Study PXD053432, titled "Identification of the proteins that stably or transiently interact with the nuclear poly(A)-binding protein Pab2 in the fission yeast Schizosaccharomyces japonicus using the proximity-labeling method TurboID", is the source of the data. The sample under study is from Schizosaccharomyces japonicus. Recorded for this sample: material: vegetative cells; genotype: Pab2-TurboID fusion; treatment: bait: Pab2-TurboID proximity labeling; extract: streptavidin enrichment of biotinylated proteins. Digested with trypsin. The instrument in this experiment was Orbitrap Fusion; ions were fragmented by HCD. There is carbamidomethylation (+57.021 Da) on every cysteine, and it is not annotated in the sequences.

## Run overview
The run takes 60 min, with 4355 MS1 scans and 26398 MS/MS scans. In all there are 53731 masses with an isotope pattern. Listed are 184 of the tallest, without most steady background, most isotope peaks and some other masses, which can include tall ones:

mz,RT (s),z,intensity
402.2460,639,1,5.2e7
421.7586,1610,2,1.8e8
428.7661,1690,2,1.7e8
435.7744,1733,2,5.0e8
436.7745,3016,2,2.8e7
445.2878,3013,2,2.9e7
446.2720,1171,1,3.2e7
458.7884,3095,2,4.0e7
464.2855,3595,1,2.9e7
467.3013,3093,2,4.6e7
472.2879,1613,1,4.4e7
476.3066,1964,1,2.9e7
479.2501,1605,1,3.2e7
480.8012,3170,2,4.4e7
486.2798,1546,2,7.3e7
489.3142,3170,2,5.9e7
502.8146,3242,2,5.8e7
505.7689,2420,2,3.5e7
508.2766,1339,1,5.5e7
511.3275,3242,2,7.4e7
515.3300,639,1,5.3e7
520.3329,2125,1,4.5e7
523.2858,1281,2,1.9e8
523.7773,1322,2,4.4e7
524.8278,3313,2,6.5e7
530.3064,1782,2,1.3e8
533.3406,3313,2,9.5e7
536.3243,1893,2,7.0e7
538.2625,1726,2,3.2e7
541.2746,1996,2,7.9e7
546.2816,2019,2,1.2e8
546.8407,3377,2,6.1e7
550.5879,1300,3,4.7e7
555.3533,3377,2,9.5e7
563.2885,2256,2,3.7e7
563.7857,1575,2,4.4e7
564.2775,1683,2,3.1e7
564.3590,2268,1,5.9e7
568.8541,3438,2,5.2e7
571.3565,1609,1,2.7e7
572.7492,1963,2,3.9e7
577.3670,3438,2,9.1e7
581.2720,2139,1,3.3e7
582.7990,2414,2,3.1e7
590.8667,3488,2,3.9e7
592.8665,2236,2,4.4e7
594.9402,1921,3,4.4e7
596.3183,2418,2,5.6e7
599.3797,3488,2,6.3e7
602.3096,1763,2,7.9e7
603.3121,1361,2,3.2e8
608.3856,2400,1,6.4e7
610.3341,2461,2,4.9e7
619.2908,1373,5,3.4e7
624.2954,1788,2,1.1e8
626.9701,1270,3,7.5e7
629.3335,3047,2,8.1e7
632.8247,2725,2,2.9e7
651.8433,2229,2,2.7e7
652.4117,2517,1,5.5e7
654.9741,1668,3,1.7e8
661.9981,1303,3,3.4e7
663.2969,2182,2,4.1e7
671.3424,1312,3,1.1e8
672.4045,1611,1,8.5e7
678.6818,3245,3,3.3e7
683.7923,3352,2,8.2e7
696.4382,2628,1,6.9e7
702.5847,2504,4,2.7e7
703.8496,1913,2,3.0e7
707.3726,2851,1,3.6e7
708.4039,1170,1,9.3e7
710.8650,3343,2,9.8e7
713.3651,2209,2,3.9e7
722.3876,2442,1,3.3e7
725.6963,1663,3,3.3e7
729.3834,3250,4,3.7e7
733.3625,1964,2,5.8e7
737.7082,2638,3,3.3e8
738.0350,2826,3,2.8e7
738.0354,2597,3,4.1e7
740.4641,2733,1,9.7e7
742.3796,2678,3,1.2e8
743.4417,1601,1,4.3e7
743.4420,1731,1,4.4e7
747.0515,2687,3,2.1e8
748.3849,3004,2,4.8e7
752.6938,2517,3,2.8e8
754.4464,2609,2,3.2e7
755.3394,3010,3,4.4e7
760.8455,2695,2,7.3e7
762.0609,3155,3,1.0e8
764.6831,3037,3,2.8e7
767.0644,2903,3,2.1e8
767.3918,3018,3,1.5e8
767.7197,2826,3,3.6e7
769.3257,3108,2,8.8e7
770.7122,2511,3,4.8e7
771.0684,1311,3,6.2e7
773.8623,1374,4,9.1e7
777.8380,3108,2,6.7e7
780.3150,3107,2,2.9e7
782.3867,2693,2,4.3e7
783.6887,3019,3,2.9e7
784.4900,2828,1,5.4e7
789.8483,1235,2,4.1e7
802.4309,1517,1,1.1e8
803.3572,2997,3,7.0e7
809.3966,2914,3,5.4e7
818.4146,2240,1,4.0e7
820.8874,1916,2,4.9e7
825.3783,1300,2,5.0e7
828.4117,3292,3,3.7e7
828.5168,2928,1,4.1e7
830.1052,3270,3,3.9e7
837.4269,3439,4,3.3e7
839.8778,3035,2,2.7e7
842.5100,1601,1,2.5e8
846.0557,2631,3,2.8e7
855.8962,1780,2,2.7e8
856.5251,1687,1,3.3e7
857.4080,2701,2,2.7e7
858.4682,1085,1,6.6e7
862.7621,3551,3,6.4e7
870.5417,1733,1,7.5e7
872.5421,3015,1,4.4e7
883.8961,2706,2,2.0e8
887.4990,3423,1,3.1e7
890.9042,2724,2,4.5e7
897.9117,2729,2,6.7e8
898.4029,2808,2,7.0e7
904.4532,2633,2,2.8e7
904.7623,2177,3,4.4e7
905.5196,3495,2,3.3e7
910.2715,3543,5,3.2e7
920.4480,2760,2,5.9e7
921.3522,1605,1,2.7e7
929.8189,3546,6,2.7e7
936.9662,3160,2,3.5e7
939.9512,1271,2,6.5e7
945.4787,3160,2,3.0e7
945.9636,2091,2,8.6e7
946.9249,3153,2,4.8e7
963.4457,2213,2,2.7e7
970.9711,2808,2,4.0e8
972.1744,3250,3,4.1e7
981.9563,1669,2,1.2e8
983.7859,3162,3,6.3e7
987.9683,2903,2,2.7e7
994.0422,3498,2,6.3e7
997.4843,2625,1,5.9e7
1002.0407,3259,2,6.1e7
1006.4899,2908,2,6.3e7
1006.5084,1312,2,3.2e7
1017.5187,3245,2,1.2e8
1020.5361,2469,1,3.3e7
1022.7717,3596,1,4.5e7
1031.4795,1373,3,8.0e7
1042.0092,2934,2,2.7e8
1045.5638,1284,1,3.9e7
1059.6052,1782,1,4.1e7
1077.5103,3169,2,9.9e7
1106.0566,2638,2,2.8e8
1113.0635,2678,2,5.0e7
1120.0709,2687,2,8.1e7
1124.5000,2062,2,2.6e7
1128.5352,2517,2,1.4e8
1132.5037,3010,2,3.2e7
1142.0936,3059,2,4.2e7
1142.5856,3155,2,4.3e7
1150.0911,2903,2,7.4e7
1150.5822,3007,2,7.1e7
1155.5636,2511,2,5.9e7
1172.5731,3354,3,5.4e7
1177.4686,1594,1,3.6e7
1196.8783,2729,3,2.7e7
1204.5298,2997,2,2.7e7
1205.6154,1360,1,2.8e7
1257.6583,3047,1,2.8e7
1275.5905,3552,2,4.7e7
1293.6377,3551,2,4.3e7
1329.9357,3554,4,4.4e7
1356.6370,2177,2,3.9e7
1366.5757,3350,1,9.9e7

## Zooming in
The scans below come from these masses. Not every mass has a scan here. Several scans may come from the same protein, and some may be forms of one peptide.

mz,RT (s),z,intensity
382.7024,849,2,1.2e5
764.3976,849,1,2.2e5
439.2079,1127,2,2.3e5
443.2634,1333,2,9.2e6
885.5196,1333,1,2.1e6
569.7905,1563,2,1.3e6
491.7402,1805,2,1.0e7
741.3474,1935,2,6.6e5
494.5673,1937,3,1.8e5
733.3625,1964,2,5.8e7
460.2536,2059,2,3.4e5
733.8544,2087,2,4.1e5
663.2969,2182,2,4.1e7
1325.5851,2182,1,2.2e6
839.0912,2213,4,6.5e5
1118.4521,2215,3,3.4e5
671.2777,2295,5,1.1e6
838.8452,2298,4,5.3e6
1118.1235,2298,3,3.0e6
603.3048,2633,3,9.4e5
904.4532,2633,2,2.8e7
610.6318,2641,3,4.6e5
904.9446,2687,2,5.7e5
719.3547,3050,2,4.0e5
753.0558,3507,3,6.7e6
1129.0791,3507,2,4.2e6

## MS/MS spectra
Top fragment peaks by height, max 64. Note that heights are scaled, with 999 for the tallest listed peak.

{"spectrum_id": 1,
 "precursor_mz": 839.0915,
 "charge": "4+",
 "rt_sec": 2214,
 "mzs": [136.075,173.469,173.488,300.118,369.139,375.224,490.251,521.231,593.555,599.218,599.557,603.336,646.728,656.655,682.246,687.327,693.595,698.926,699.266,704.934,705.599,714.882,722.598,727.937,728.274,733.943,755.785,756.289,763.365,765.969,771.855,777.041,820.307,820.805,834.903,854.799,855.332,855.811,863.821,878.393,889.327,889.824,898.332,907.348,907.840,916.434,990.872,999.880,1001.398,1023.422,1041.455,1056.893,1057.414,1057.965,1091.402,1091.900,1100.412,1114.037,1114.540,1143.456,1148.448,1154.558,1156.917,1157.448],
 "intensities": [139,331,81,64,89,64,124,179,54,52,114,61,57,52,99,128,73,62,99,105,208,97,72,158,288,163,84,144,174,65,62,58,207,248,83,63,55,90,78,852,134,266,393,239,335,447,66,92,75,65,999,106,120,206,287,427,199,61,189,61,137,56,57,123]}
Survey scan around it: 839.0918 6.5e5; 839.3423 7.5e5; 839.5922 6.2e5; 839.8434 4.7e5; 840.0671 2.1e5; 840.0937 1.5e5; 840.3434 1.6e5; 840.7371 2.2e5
Peptide call: HQCTHDCSEHAFESSPSDSLYN[Deamidated]CIDLDK, probability 99%
Peak annotations: 1041.455 y8; 878.393 y7; 1091.900 b19-NH3++; 898.332 b15-H2O++; 1091.402 b19-H2O++; 820.805 b13++ M+1; 820.307 b13++; 1100.412 b19++; 521.231 y8++; 763.365 y6; 733.943 b19+++; 756.289 b12++ M+1; 136.075 immonium Y; 1148.448 b20-NH3++; 490.251 y4; 1056.893 b18++; 704.934 b18+++; 682.246 b11++; 755.785 b12++; 863.821 b14++; 990.872 b17-NH3++; 375.224 y3; 300.118 internal-PSD; 603.336 y5; 646.728 b10++

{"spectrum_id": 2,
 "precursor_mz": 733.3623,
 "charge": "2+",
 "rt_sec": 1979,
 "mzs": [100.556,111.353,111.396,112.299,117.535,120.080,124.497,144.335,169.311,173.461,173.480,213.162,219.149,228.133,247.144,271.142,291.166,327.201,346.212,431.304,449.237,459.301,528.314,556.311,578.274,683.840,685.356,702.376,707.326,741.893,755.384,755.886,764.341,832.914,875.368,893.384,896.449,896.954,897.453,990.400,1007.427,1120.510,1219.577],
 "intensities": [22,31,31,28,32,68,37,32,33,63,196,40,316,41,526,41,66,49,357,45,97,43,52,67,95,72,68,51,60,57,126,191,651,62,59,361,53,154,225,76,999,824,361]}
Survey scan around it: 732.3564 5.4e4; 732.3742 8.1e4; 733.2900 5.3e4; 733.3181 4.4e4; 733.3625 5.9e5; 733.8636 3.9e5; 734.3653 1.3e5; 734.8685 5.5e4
Peptide call: VFVLNEGEESAGSK, probability 99%
Peak annotations: 1007.427 y10; 1120.510 y11; 764.341 y8; 247.144 b2; 1219.577 y12; 893.384 y9; 346.212 b3; 219.149 a2; 449.237 y5; 578.274 y6; 990.400 y10-NH3; 120.080 immonium F; 685.356 b6-NH3; 556.311 b5-NH3; 291.166 y3; 707.326 y7; 875.368 y9-H2O; 702.376 b6; 327.201 internal-VLN; 431.304 a4; 459.301 b4; 228.133 internal-LN; 213.162 internal-VL

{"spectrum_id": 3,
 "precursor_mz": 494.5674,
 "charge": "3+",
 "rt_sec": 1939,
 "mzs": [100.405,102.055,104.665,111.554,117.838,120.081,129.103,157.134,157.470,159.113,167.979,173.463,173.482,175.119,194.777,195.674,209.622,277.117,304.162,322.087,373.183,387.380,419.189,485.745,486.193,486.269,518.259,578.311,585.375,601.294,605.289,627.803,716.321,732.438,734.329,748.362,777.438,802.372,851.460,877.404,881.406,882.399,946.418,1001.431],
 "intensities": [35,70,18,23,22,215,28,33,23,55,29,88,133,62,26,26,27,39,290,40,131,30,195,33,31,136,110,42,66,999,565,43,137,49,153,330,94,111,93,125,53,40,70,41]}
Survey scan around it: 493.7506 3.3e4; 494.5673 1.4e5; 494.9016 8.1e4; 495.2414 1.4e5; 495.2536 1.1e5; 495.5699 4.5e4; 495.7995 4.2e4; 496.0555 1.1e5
Peptide call: RTDLDFESVDER, probability 99%
Peak annotations: 601.294 b5; 605.289 y5; 748.362 b6; 304.162 y2; 120.081 immonium F; 419.189 y3; 734.329 y6; 716.321 y6-H2O; 486.269 b4; 373.183 b3; 877.404 b7; 518.259 y4; 102.055 immonium E; 946.418 b8-H2O; 175.119 y1; 881.406 y7; 277.117 internal-FE

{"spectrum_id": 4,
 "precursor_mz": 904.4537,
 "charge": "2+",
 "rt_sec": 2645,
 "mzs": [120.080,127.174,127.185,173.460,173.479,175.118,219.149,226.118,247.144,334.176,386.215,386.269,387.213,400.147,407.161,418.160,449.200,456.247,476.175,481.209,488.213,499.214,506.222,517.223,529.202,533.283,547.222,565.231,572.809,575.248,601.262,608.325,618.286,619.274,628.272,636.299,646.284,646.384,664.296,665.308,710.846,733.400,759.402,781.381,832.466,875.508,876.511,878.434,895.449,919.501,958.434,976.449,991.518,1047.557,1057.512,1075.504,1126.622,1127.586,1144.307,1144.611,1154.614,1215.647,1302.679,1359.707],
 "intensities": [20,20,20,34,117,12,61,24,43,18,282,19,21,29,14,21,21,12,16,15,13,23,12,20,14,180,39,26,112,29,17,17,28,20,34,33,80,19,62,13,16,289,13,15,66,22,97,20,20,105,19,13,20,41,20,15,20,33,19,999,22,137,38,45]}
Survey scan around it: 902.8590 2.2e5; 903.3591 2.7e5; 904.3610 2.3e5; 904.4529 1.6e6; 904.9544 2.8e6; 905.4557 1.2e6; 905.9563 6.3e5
Peptide call: VFSDGSAPQSVSLFPNR, probability 99%
Peak annotations: 1144.611 y10; 733.400 y6; 386.215 y3; 533.283 y4; 1215.647 y11; 572.809 y10++; 919.501 y8; 646.284 b7-H2O; 832.466 y7; 664.296 b7; 219.149 a2; 1359.707 y13; 247.144 b2; 1047.557 y9; 1302.679 y12; 1127.586 y10-NH3; 636.299 a7; 575.248 b6-H2O; 226.118 internal-PQ; 449.200 b4; 895.449 precursor-H2O++; 120.080 immonium F; 958.434 b10-H2O; 334.176 b3; 608.325 y11++; 781.381 y15++; 1075.504 b11; 488.213 b5-H2O; 175.118 y1; 506.222 b5

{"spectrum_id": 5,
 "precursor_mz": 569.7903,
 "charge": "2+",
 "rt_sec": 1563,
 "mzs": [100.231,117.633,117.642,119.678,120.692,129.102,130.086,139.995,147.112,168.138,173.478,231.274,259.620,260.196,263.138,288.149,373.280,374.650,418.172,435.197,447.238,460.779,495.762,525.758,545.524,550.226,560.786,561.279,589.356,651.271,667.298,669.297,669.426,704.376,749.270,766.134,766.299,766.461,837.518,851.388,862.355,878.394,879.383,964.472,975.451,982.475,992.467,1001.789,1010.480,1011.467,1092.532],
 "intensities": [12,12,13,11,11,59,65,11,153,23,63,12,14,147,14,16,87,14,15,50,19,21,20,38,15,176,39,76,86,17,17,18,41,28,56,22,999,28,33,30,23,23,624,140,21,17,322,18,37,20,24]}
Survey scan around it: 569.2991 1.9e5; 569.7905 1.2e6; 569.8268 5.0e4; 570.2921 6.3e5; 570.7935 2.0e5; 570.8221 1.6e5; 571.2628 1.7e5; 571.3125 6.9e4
Peptide call: RYDDTDILK, probability 99%
Peak annotations: 766.299 b6; 879.383 b7; 992.467 b8; 550.226 b4; 147.112 y1; 260.196 y2; 964.472 y8-H2O; 373.280 y3; 589.356 y5; 561.279 precursor-NH3++; 130.086 y1-NH3; 129.102 y1-H2O; 749.270 b6-NH3; 435.197 b3; 560.786 precursor-H2O++; 851.388 a7; 704.376 y6; 862.355 b7-NH3; 975.451 b8-NH3; 651.271 b5; 982.475 y8; 418.172 b3-NH3; 374.650 b6-H2O++

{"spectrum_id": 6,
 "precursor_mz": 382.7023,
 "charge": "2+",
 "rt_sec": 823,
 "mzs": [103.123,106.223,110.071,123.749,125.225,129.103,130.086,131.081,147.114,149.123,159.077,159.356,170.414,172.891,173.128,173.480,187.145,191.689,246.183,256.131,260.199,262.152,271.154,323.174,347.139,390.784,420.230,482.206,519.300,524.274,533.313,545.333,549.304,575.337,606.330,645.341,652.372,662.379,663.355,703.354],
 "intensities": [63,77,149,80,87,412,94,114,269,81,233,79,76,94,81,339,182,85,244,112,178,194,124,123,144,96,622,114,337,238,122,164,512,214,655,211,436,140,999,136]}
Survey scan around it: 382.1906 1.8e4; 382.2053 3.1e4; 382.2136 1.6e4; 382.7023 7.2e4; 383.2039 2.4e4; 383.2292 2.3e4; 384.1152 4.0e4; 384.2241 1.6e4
Peptide call: TGSVCLK, probability 99%
Peak annotations: 663.355 y6; 606.330 y5; 420.230 y3; 129.103 y1-H2O; 519.300 y4; 147.114 y1; 159.077 b2; 645.341 y6-H2O; 260.199 y2; 347.139 internal-SVC; 323.174 y6-H2O++; 131.081 a2; 130.086 y1-NH3

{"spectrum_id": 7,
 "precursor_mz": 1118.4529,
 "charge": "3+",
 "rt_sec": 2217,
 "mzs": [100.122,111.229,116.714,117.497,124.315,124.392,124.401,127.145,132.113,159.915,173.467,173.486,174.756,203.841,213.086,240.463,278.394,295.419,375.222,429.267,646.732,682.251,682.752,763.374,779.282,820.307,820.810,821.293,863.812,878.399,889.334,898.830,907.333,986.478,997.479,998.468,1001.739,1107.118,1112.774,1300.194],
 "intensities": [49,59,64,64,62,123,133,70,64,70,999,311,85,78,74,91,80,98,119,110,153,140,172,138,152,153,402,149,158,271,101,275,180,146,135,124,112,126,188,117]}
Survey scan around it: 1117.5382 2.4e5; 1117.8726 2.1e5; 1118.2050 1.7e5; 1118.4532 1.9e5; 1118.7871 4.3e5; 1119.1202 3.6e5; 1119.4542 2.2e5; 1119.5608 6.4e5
Same neutral mass as scan 1, at another charge and at about the same time. Recurring here: scan 1's b10++, b11++, b13++, b14++, y3, y6 and y7.
Peptide call: HQCTHDCSEHAFESSPSDSLYN[Deamidated]CIDLDK, probability 90%
Peak annotations: 898.830 b15-NH3++; 878.399 y7; 1112.774 precursor-NH3+++; 907.333 b15++; 682.752 b11++ M+1; 863.812 b14++; 820.307 b13++; 646.732 b10++; 779.282 b6; 682.251 b11++; 763.374 y6; 375.222 y3

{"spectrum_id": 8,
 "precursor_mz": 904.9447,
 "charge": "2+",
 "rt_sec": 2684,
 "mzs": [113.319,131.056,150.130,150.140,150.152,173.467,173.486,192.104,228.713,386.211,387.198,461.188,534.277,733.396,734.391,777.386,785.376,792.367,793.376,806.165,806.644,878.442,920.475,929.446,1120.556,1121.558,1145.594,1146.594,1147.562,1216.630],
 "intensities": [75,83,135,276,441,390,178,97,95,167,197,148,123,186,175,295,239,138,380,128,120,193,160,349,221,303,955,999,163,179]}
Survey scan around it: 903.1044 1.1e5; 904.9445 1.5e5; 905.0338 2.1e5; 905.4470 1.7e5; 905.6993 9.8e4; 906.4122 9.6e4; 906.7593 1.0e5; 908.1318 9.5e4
Relative to scan 4, the neutral mass is about 0.98 Da heavier. Shifted by that mass: scan 4's y3 to 387.198, y4 to 534.277, y6 to 734.391, y8 to 920.475, y10 to 1145.594.
Peptide call: VFSDGSAPQSVSLFPN[Deamidated]R, probability 80%
Peak annotations: 1146.594 y10 M+1; 1145.594 y10; 387.198 y3; 1216.630 y11; 734.391 y6; 920.475 y8; 534.277 y4

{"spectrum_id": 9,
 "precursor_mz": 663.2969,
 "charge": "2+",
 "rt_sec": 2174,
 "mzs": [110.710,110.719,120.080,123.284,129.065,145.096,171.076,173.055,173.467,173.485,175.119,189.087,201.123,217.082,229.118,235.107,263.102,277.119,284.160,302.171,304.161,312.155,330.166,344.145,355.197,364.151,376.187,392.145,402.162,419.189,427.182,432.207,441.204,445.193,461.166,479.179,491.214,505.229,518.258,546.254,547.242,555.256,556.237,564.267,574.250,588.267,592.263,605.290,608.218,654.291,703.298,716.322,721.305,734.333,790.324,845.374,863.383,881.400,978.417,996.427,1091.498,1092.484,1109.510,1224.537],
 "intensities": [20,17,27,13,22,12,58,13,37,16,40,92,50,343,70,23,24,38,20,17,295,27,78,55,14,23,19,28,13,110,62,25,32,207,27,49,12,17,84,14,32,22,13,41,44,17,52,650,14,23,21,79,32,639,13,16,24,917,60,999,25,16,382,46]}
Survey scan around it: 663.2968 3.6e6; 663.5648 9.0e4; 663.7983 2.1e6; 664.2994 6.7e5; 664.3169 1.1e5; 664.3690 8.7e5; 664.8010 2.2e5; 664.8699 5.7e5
Against scan 3, the neutral mass is about 156.10 Da lighter. Shared peaks include that scan's y1, y2, y3, y4, y5, y6 and y7. Moved by the same mass: that scan's b3 to 217.082 (b2 here), b4 to 330.166 (b3 here), b5 to 445.193 (b4 here), b6 to 592.263 (b5 here), b7 to 721.305 (b6 here).
Peptide call: TDLDFESVDER, probability 99%
Peak annotations: 996.427 y8; 881.400 y7; 605.290 y5; 734.333 y6; 1109.510 y9; 217.082 b2; 304.161 y2; 445.193 b4; 419.189 y3; 189.087 a2; 518.258 y4; 716.322 y6-H2O; 330.166 b3; 229.118 internal-DL; 427.182 b4-H2O; 978.417 y8-H2O; 344.145 internal-DLD; 592.263 b5; 201.123 internal-DL-CO; 479.179 internal-DFES; 1224.537 y10; 574.250 b5-H2O; 564.267 a5; 175.119 y1; 277.119 internal-FE; 441.204 y7++; 721.305 b6; 392.145 internal-DFE; 312.155 b3-H2O; 120.080 immonium F; 1091.498 y9-H2O; 863.383 y7-H2O; 263.102 internal-DF; 364.151 internal-FES; 235.107 internal-DF-CO; 654.291 precursor-H2O++; 555.256 y9++; 703.298 b6-H2O; 376.187 internal-LDF; 588.267 y5-NH3; 505.229 internal-LDFE; 302.171 a3; 1092.484 y9-NH3; 546.254 y9-H2O++; 402.162 y3-NH3; 790.324 b7-H2O; 491.214 internal-DLDF

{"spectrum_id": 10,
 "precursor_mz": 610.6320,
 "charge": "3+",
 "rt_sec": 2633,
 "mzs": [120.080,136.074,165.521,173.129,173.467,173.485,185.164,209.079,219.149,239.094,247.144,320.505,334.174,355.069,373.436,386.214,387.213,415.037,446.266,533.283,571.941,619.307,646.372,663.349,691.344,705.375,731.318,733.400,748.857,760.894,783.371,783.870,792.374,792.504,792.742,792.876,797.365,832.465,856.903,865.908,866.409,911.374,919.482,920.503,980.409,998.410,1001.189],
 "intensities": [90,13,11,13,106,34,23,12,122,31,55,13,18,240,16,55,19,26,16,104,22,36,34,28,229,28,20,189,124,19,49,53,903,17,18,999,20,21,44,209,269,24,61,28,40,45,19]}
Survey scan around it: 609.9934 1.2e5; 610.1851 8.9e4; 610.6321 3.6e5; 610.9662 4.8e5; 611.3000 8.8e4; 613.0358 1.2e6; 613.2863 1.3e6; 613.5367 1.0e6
Peptide call: no confident match

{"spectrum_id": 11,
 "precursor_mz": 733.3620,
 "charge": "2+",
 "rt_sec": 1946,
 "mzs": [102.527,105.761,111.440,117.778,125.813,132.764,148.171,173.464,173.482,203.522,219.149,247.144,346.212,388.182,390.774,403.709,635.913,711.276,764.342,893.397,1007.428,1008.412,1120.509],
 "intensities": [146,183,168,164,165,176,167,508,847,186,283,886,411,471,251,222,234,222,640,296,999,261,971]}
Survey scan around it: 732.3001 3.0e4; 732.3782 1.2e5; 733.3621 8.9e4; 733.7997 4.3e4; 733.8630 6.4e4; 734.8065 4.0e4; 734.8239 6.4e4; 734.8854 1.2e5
The same precursor as scan 2. The peaks in common include that scan's b2, b3, y8, y10 and y11.
Peptide call: VFVLNEGEESAGSK, probability 90%
Peak annotations: 1007.428 y10; 1120.509 y11; 247.144 b2; 764.342 y8; 346.212 b3; 219.149 a2

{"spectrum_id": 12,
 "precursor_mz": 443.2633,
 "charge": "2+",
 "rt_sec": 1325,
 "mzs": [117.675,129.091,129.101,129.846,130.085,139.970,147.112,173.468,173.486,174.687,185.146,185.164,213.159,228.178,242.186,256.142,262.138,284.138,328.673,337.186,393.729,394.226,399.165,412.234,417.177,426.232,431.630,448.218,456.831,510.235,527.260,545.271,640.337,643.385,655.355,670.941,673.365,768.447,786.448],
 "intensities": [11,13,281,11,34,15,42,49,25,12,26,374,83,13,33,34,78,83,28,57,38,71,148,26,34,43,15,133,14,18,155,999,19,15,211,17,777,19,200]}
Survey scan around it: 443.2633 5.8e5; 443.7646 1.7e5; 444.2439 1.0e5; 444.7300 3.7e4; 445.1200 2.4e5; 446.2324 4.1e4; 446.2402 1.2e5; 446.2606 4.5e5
Peptide call: VIKPWDK, probability 99%
Peak annotations: 545.271 y4; 673.365 y5; 185.164 a2; 129.101 y1-H2O; 655.355 y5-H2O; 786.448 y6; 527.260 y4-H2O; 399.165 internal-PWD; 448.218 y3; 284.138 internal-PW; 213.159 b2; 262.138 y2; 337.186 y5++; 147.112 y1; 393.729 y6++; 130.085 y1-NH3; 256.142 internal-PW-CO; 242.186 internal-IK; 328.673 y5-NH3++; 412.234 internal-KPW

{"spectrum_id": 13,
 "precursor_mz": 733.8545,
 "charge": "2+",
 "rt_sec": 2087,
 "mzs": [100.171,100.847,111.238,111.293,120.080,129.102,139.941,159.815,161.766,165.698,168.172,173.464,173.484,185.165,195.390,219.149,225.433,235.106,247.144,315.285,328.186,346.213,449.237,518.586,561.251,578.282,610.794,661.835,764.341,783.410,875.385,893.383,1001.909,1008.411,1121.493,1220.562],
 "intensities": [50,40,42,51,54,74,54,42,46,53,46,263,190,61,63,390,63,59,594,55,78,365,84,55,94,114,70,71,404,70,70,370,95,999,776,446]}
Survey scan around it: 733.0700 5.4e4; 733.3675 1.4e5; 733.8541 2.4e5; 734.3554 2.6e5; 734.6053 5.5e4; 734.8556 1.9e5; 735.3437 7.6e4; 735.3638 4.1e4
Relative to scan 2, this peptide measures about 0.98 Da heavier. Recurring here: scan 2's b2, b3, y5, y6, y8 and y9. Moved by the same mass: scan 2's y10 to 1008.411, y11 to 1121.493, y12 to 1220.562.
Peptide call: VFVLN[Deamidated]EGEESAGSK, probability 99%
Peak annotations: 1008.411 y10; 1121.493 y11; 247.144 b2; 1220.562 y12; 764.341 y8; 219.149 a2; 893.383 y9; 346.213 b3; 578.282 y6; 561.251 y11++; 449.237 y5; 328.186 internal-VLN[Deamidated]; 129.102 y1-H2O; 120.080 immonium F

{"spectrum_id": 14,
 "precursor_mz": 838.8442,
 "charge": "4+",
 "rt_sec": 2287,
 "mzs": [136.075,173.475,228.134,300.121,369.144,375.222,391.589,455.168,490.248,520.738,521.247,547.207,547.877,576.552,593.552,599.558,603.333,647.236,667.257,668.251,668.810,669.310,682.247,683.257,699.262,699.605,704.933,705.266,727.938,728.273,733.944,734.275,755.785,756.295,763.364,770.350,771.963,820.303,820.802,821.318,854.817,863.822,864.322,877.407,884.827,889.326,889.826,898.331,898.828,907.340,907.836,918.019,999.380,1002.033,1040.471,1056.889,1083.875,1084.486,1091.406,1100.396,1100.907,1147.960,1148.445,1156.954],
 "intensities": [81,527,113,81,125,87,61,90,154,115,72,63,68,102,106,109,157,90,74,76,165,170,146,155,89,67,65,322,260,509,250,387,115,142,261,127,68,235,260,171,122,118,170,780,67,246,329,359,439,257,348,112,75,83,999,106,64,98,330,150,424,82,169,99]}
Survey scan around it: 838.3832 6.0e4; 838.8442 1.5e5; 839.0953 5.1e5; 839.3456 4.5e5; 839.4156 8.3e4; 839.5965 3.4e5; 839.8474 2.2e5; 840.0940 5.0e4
Relative to scan 7, this peptide measures about 0.99 Da lighter. Recurring here: that scan's b11++, b13++, b14++, b15++, y3 and y6. Shifted by that mass: scan 7's y7 to 877.407.
Peptide call: HQCTHDCSEHAFESSPSDSLYNCIDLDK, probability 99%
Peak annotations: 1040.471 y8; 877.407 y7; 898.828 b15-NH3++; 734.275 b19+++ M+1; 898.331 b15-H2O++; 907.836 b15++ M+1; 1091.406 b19-H2O++; 763.364 y6; 820.802 b13++ M+1; 907.340 b15++; 733.944 b19+++; 820.303 b13++; 669.310 y11-H2O++; 864.322 b14++ M+1; 1148.445 b20-NH3++; 603.333 y5; 490.248 y4; 1100.396 b19++; 682.247 b11++; 770.350 y13++; 854.817 b14-H2O++; 863.822 b14++; 755.785 b12++; 520.738 y8++; 1056.889 b18++; 1156.954 b20++; 647.236 b5-NH3; 455.168 b11+++; 375.222 y3; 1147.960 b20-H2O++; 136.075 immonium Y; 999.380 b17++; 704.933 b18+++; 547.207 b13+++

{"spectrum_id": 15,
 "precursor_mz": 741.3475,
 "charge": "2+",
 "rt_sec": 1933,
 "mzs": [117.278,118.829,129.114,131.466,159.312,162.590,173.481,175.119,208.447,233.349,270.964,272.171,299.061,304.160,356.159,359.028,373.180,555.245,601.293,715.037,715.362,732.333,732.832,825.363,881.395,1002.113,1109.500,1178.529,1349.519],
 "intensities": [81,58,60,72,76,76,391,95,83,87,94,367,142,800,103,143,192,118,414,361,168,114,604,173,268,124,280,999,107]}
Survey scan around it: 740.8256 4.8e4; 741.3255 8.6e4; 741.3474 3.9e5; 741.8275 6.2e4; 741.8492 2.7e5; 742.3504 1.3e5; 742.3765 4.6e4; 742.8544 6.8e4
The same neutral mass as scan 3, at another charge and at about the same time. Shared peaks include that scan's b3, b5, y1, y2 and y7.
Peptide call: RTDLDFESVDER, probability 80%
Peak annotations: 1178.529 b10; 304.160 y2; 732.832 precursor-NH3++; 601.293 b5; 1109.500 y9; 881.395 y7; 373.180 b3; 732.333 precursor-H2O++; 356.159 b3-NH3; 175.119 y1; 129.114 a1

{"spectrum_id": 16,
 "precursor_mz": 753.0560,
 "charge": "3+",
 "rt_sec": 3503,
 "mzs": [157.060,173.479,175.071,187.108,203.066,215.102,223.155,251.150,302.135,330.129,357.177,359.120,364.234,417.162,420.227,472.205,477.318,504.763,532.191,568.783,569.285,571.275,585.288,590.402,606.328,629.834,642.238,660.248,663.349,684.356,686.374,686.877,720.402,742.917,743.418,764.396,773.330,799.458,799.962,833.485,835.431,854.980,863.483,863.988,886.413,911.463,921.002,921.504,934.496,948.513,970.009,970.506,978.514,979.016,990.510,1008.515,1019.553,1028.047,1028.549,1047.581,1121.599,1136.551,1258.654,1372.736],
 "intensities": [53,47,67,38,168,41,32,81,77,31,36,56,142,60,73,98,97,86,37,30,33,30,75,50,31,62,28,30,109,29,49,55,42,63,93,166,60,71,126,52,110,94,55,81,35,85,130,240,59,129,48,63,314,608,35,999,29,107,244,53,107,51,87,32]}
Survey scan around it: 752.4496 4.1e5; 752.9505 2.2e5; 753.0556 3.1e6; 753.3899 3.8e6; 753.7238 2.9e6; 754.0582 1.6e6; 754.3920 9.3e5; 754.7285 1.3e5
Compared with scan 6, the neutral mass is about 1492.76 Da heavier. Shared peaks include that scan's y3, y5 and y6.
Peptide call: SDVDDQLIIHIPFTGSVCLK, probability 99%
Peak annotations: 1008.515 y9; 979.016 y17++ M+1; 978.514 y17++; 1028.549 y18++ M+1; 921.504 y16++ M+1; 203.066 b2; 764.396 y7; 364.234 internal-IIH; 921.002 y16++; 799.962 y14++ M+1; 663.349 y6; 1028.047 y18++; 1121.599 y10; 472.205 internal-DDQL; 477.318 internal-LIIH; 854.980 y15-NH3++; 743.418 y13++ M+1; 1258.654 y11; 504.763 y9++; 911.463 y8; 863.988 y15++ M+1; 251.150 internal-IH; 302.135 b3; 420.227 y3; 799.458 y14++; 175.071 a2; 742.917 y13++; 970.506 y17-NH3++ M+1; 629.834 y11++; 773.330 b7; 417.162 b4; 359.120 internal-DDQ; 863.483 y15++; 686.877 y12++ M+1; 1136.551 b10; 686.374 y12++; 970.009 y17-NH3++; 215.102 internal-DV; 187.108 internal-SV; 532.191 b5; 357.177 internal-DQL; 990.510 y9-H2O; 886.413 b8; 569.285 b10++ M+1; 223.155 internal-IH-CO; 330.129 internal-DVD; 606.328 y5; 660.248 b6; 568.783 b10++; 642.238 b6-H2O

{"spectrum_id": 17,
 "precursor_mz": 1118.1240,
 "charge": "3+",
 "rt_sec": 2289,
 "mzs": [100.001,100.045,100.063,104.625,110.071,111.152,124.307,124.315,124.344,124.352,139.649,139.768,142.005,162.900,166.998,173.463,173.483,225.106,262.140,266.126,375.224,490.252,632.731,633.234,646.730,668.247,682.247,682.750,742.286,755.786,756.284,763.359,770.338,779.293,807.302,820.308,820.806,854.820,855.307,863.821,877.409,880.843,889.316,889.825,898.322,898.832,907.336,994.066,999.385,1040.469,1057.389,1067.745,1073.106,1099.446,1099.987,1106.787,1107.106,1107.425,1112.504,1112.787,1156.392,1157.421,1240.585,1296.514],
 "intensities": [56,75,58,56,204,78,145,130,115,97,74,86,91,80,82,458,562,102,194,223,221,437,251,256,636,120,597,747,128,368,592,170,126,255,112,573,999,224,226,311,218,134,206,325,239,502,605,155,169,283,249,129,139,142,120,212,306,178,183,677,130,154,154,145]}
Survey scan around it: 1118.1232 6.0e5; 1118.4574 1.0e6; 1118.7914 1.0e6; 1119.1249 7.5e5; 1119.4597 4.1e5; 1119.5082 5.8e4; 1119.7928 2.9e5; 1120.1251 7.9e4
Same neutral mass as scan 14, in a different charge state and at about the same time. Recurring here: scan 14's b14++, b15++, b17++, y3, y4, y6, y7 and y8.
Peptide call: HQCTHDCSEHAFESSPSDSLYNCIDLDK, probability 99%
Peak annotations: 820.806 b13++ M+1; 682.750 b11++ M+1; 646.730 b10++; 907.336 b15++; 682.247 b11++; 756.284 b12++ M+1; 820.308 b13++; 898.832 b15-NH3++; 490.252 y4; 755.786 b12++; 863.821 b14++; 1040.469 y8; 779.293 b6; 898.322 b15-H2O++; 855.307 b14-NH3++; 854.820 b14-H2O++; 266.126 b2; 375.224 y3; 877.409 y7; 110.071 immonium H; 262.140 y2; 763.359 y6; 999.385 b17++; 1240.585 y10

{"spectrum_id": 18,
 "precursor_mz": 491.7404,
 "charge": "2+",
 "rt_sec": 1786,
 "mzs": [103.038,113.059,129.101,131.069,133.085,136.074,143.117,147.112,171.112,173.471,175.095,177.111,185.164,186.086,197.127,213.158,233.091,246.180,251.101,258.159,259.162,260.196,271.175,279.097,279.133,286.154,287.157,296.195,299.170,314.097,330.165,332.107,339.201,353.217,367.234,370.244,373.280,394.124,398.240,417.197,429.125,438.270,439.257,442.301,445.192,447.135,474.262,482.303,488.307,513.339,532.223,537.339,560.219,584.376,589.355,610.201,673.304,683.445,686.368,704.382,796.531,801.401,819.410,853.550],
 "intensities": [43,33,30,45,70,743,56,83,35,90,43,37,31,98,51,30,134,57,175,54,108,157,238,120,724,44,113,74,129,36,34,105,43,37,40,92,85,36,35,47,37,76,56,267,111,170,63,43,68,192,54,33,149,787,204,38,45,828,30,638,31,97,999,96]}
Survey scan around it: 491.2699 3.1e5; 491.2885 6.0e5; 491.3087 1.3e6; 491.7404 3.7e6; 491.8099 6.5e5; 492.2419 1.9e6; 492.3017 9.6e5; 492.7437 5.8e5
Against scan 5, the neutral mass is about 156.10 Da lighter. Shared peaks include scan 5's y1, y2, y3, y5 and y6. Moved by the same mass: that scan's b3 to 279.097 (b2 here), b4 to 394.124 (b3 here), b6 to 610.201 (b5 here).
Peptide call: YDDTDILK, probability 99%
Peak annotations: 819.410 y7; 136.074 immonium Y; 704.382 y6; 589.355 y5; 251.101 a2; 447.135 internal-DDTD; 260.196 y2; 279.097 b2; 445.192 internal-DTDI; 332.107 internal-DDT; 801.401 y7-H2O; 373.280 y3; 147.112 y1; 488.307 y4; 610.201 b5; 314.097 internal-DDT-H2O; 394.124 b3; 330.165 internal-TDI; 129.101 y1-H2O; 686.368 y6-H2O

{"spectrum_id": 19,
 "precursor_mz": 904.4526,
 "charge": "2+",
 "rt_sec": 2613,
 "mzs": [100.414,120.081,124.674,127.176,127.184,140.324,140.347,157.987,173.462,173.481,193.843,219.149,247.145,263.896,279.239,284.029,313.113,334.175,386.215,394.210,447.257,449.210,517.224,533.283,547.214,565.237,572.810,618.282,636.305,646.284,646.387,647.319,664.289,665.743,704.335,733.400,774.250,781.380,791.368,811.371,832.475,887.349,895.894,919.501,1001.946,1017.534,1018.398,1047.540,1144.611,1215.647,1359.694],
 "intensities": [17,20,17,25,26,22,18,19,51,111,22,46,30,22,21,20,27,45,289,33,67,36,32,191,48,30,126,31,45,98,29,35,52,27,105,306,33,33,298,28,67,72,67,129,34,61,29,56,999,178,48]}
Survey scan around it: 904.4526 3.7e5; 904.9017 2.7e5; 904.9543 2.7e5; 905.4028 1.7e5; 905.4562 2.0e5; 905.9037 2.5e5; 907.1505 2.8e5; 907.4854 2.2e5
The same precursor as scan 4. Shared peaks include that scan's y6, y7, y8, y10, y10++, y11, y13 and y15++.
Peptide call: VFSDGSAPQSVSLFPNR, probability 99%
Peak annotations: 1144.611 y10; 733.400 y6; 386.215 y3; 533.283 y4; 1215.647 y11; 919.501 y8; 572.810 y10++; 646.284 b7-H2O; 832.475 y7; 447.257 internal-VSLF; 664.289 b7; 1359.694 y13; 219.149 a2; 334.175 b3; 781.380 y15++; 247.145 b2; 120.081 immonium F

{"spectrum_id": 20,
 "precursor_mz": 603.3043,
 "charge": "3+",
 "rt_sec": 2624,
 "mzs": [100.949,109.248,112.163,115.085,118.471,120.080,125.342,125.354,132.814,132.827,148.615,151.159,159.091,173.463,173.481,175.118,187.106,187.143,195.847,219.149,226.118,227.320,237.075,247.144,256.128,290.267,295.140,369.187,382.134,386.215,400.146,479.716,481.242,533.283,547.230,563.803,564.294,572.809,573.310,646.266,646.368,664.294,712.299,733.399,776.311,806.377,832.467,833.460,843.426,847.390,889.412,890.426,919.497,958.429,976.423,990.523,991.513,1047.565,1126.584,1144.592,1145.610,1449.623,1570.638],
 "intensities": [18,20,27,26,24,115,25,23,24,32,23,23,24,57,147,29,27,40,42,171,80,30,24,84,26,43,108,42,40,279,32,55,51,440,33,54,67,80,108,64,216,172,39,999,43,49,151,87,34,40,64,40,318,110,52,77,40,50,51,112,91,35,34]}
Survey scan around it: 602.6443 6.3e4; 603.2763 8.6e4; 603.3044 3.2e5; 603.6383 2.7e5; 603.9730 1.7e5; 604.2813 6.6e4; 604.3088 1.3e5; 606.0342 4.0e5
The same neutral mass as scan 19, at another charge and at about the same time. The peaks in common include that scan's b2, b7, y3, y4, y6, y7, y8 and y10++.
Peptide call: VFSDGSAPQSVSLFPNR, probability 99%
Peak annotations: 733.399 y6; 533.283 y4; 919.497 y8; 386.215 y3; 646.368 y5; 664.294 b7; 219.149 a2; 832.467 y7; 120.080 immonium F; 958.429 b10-H2O; 573.310 y10++ M+1; 247.144 b2; 572.809 y10++; 226.118 internal-PQ; 564.294 y10-NH3++; 889.412 b9; 563.803 y10-H2O++; 1047.565 y9; 369.187 y3-NH3; 175.118 y1; 187.106 internal-SV; 256.128 internal-SAP

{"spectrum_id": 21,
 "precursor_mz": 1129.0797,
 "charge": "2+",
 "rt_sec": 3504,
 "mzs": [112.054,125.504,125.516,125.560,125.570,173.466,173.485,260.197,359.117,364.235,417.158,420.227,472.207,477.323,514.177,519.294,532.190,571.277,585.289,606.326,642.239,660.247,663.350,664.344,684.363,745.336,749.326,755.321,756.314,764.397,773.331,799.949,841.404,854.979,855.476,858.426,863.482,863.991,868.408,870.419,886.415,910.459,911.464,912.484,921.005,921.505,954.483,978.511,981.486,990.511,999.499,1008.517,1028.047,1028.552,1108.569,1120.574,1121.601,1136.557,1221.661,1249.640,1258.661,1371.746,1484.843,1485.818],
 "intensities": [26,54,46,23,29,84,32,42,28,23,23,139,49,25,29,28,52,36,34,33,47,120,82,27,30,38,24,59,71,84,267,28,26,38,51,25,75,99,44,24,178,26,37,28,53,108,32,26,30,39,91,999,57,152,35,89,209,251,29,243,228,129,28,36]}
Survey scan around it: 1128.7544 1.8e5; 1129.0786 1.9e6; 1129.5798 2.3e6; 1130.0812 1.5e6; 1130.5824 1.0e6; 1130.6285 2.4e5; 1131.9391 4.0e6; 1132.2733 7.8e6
The same neutral mass as scan 16, at another charge and at about the same time. Shared peaks include that scan's y8, y9, y10, y11, y15++, y16++, y17++ and y18++.
Peptide call: SDVDDQLIIHIPFTGSVCLK, probability 99%
Peak annotations: 1008.517 y9; 773.331 b7; 1136.557 b10; 1249.640 b11; 1258.661 y11; 1121.601 y10; 886.415 b8; 420.227 y3; 1371.746 y12; 660.247 b6; 921.505 y16++ M+1; 863.991 y15++ M+1; 999.499 b9; 1120.574 precursor-NH3++; 764.397 y7; 663.350 y6; 863.482 y15++; 755.321 b7-H2O; 1028.047 y18++; 921.005 y16++; 532.190 b5; 855.476 y15-NH3++ M+1; 472.207 internal-DDQL; 642.239 b6-H2O; 868.408 b8-H2O; 260.197 y2; 990.511 y9-H2O; 854.979 y15-NH3++; 745.336 a7; 911.464 y8; 1108.569 a10; 606.326 y5; 981.486 b9-H2O; 514.177 b5-H2O; 912.484 y16-NH3++; 519.294 y4; 359.117 internal-DDQ; 978.511 y17++; 910.459 b17-H2O++; 858.426 a8; 417.158 b4; 364.235 internal-IIH

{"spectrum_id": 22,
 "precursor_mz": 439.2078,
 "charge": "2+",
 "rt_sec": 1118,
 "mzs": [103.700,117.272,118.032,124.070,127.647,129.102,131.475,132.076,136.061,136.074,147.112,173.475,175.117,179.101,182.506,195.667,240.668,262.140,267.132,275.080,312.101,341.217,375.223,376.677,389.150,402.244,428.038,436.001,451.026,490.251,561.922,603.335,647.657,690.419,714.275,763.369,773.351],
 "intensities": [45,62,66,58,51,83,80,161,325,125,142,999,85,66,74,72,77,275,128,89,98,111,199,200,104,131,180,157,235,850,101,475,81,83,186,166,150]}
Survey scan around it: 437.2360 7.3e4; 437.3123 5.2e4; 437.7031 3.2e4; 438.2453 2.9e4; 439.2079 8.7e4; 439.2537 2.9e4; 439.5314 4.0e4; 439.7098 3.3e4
Relative to scan 14, the neutral mass is about 2474.95 Da lighter. The peaks in common include that scan's y3, y4, y5 and y6.
Peptide call: NCIDLDK, probability 99%
Peak annotations: 490.251 y4; 603.335 y5; 262.140 y2; 375.223 y3; 714.275 b6-NH3; 763.369 y6; 147.112 y1; 389.150 internal-CID; 275.080 b2; 129.102 y1-H2O

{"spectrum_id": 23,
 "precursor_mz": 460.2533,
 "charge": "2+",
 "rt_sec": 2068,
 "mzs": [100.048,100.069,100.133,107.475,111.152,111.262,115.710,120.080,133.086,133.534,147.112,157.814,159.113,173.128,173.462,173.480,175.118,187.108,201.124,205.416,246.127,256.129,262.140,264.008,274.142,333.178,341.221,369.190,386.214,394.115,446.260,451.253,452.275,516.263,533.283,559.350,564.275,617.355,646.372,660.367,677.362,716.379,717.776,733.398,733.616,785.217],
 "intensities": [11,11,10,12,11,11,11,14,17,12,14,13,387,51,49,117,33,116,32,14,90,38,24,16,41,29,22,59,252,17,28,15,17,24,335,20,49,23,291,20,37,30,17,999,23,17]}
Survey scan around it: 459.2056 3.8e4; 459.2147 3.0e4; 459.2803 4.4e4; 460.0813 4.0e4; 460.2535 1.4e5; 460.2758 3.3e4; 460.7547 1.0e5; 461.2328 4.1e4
Compared with scan 19, this peptide measures about 888.40 Da lighter. Shared peaks include scan 19's y3, y4 and y6.
Peptide call: SVSLFPNR, probability 99%
Peak annotations: 733.398 y6; 159.113 a2; 533.283 y4; 646.372 y5; 386.214 y3; 187.108 b2; 369.190 y3-NH3; 173.128 internal-SL-CO; 274.142 b3; 256.129 b3-H2O; 175.118 y1; 201.124 internal-SL; 716.379 y6-NH3; 120.080 immonium F

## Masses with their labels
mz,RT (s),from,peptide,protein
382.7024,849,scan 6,TGSVCLK,txc1
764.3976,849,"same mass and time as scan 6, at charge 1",TGSVCLK,txc1
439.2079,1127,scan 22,NCIDLDK,txc1
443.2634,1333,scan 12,VIKPWDK,txc1
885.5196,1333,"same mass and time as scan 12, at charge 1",VIKPWDK,txc1
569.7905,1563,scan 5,RYDDTDILK,txc1
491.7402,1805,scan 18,YDDTDILK,txc1
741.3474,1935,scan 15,RTDLDFESVDER (uncertain),"txc1, if the peptide is right"
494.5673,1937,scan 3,RTDLDFESVDER,txc1
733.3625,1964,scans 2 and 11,VFVLNEGEESAGSK,txc1
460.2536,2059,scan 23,SVSLFPNR,txc1
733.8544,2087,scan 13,VFVLN[Deamidated]EGEESAGSK,txc1
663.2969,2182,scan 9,TDLDFESVDER,txc1
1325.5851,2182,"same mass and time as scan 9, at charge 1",TDLDFESVDER,txc1
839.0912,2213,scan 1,HQCTHDCSEHAFESSPSDSLYN[Deamidated]CIDLDK,txc1
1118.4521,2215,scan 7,HQCTHDCSEHAFESSPSDSLYN[Deamidated]CIDLDK,txc1
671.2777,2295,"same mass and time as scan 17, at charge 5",HQCTHDCSEHAFESSPSDSLYNCIDLDK,txc1
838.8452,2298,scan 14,HQCTHDCSEHAFESSPSDSLYNCIDLDK,txc1
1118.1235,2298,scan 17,HQCTHDCSEHAFESSPSDSLYNCIDLDK,txc1
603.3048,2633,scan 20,VFSDGSAPQSVSLFPNR,txc1
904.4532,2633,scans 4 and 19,VFSDGSAPQSVSLFPNR,txc1
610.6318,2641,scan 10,unknown,-
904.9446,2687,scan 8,VFSDGSAPQSVSLFPN[Deamidated]R (uncertain),"txc1, if the peptide is right"
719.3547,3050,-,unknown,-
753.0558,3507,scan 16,SDVDDQLIIHIPFTGSVCLK,txc1
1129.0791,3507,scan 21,SDVDDQLIIHIPFTGSVCLK,txc1

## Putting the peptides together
- Scans 1, 2, 3, 4, 5, 6, 7, 9, 11, 12, 13, 14, 16, 17, 18, 19, 20, 21, 22 and 23: 12 peptides of Proteasome interacting protein (txc1, B6K5L4). These scans cover residues 4-81 and 87-114 of its 208 residues. Scans 8 and 15 may belong here too.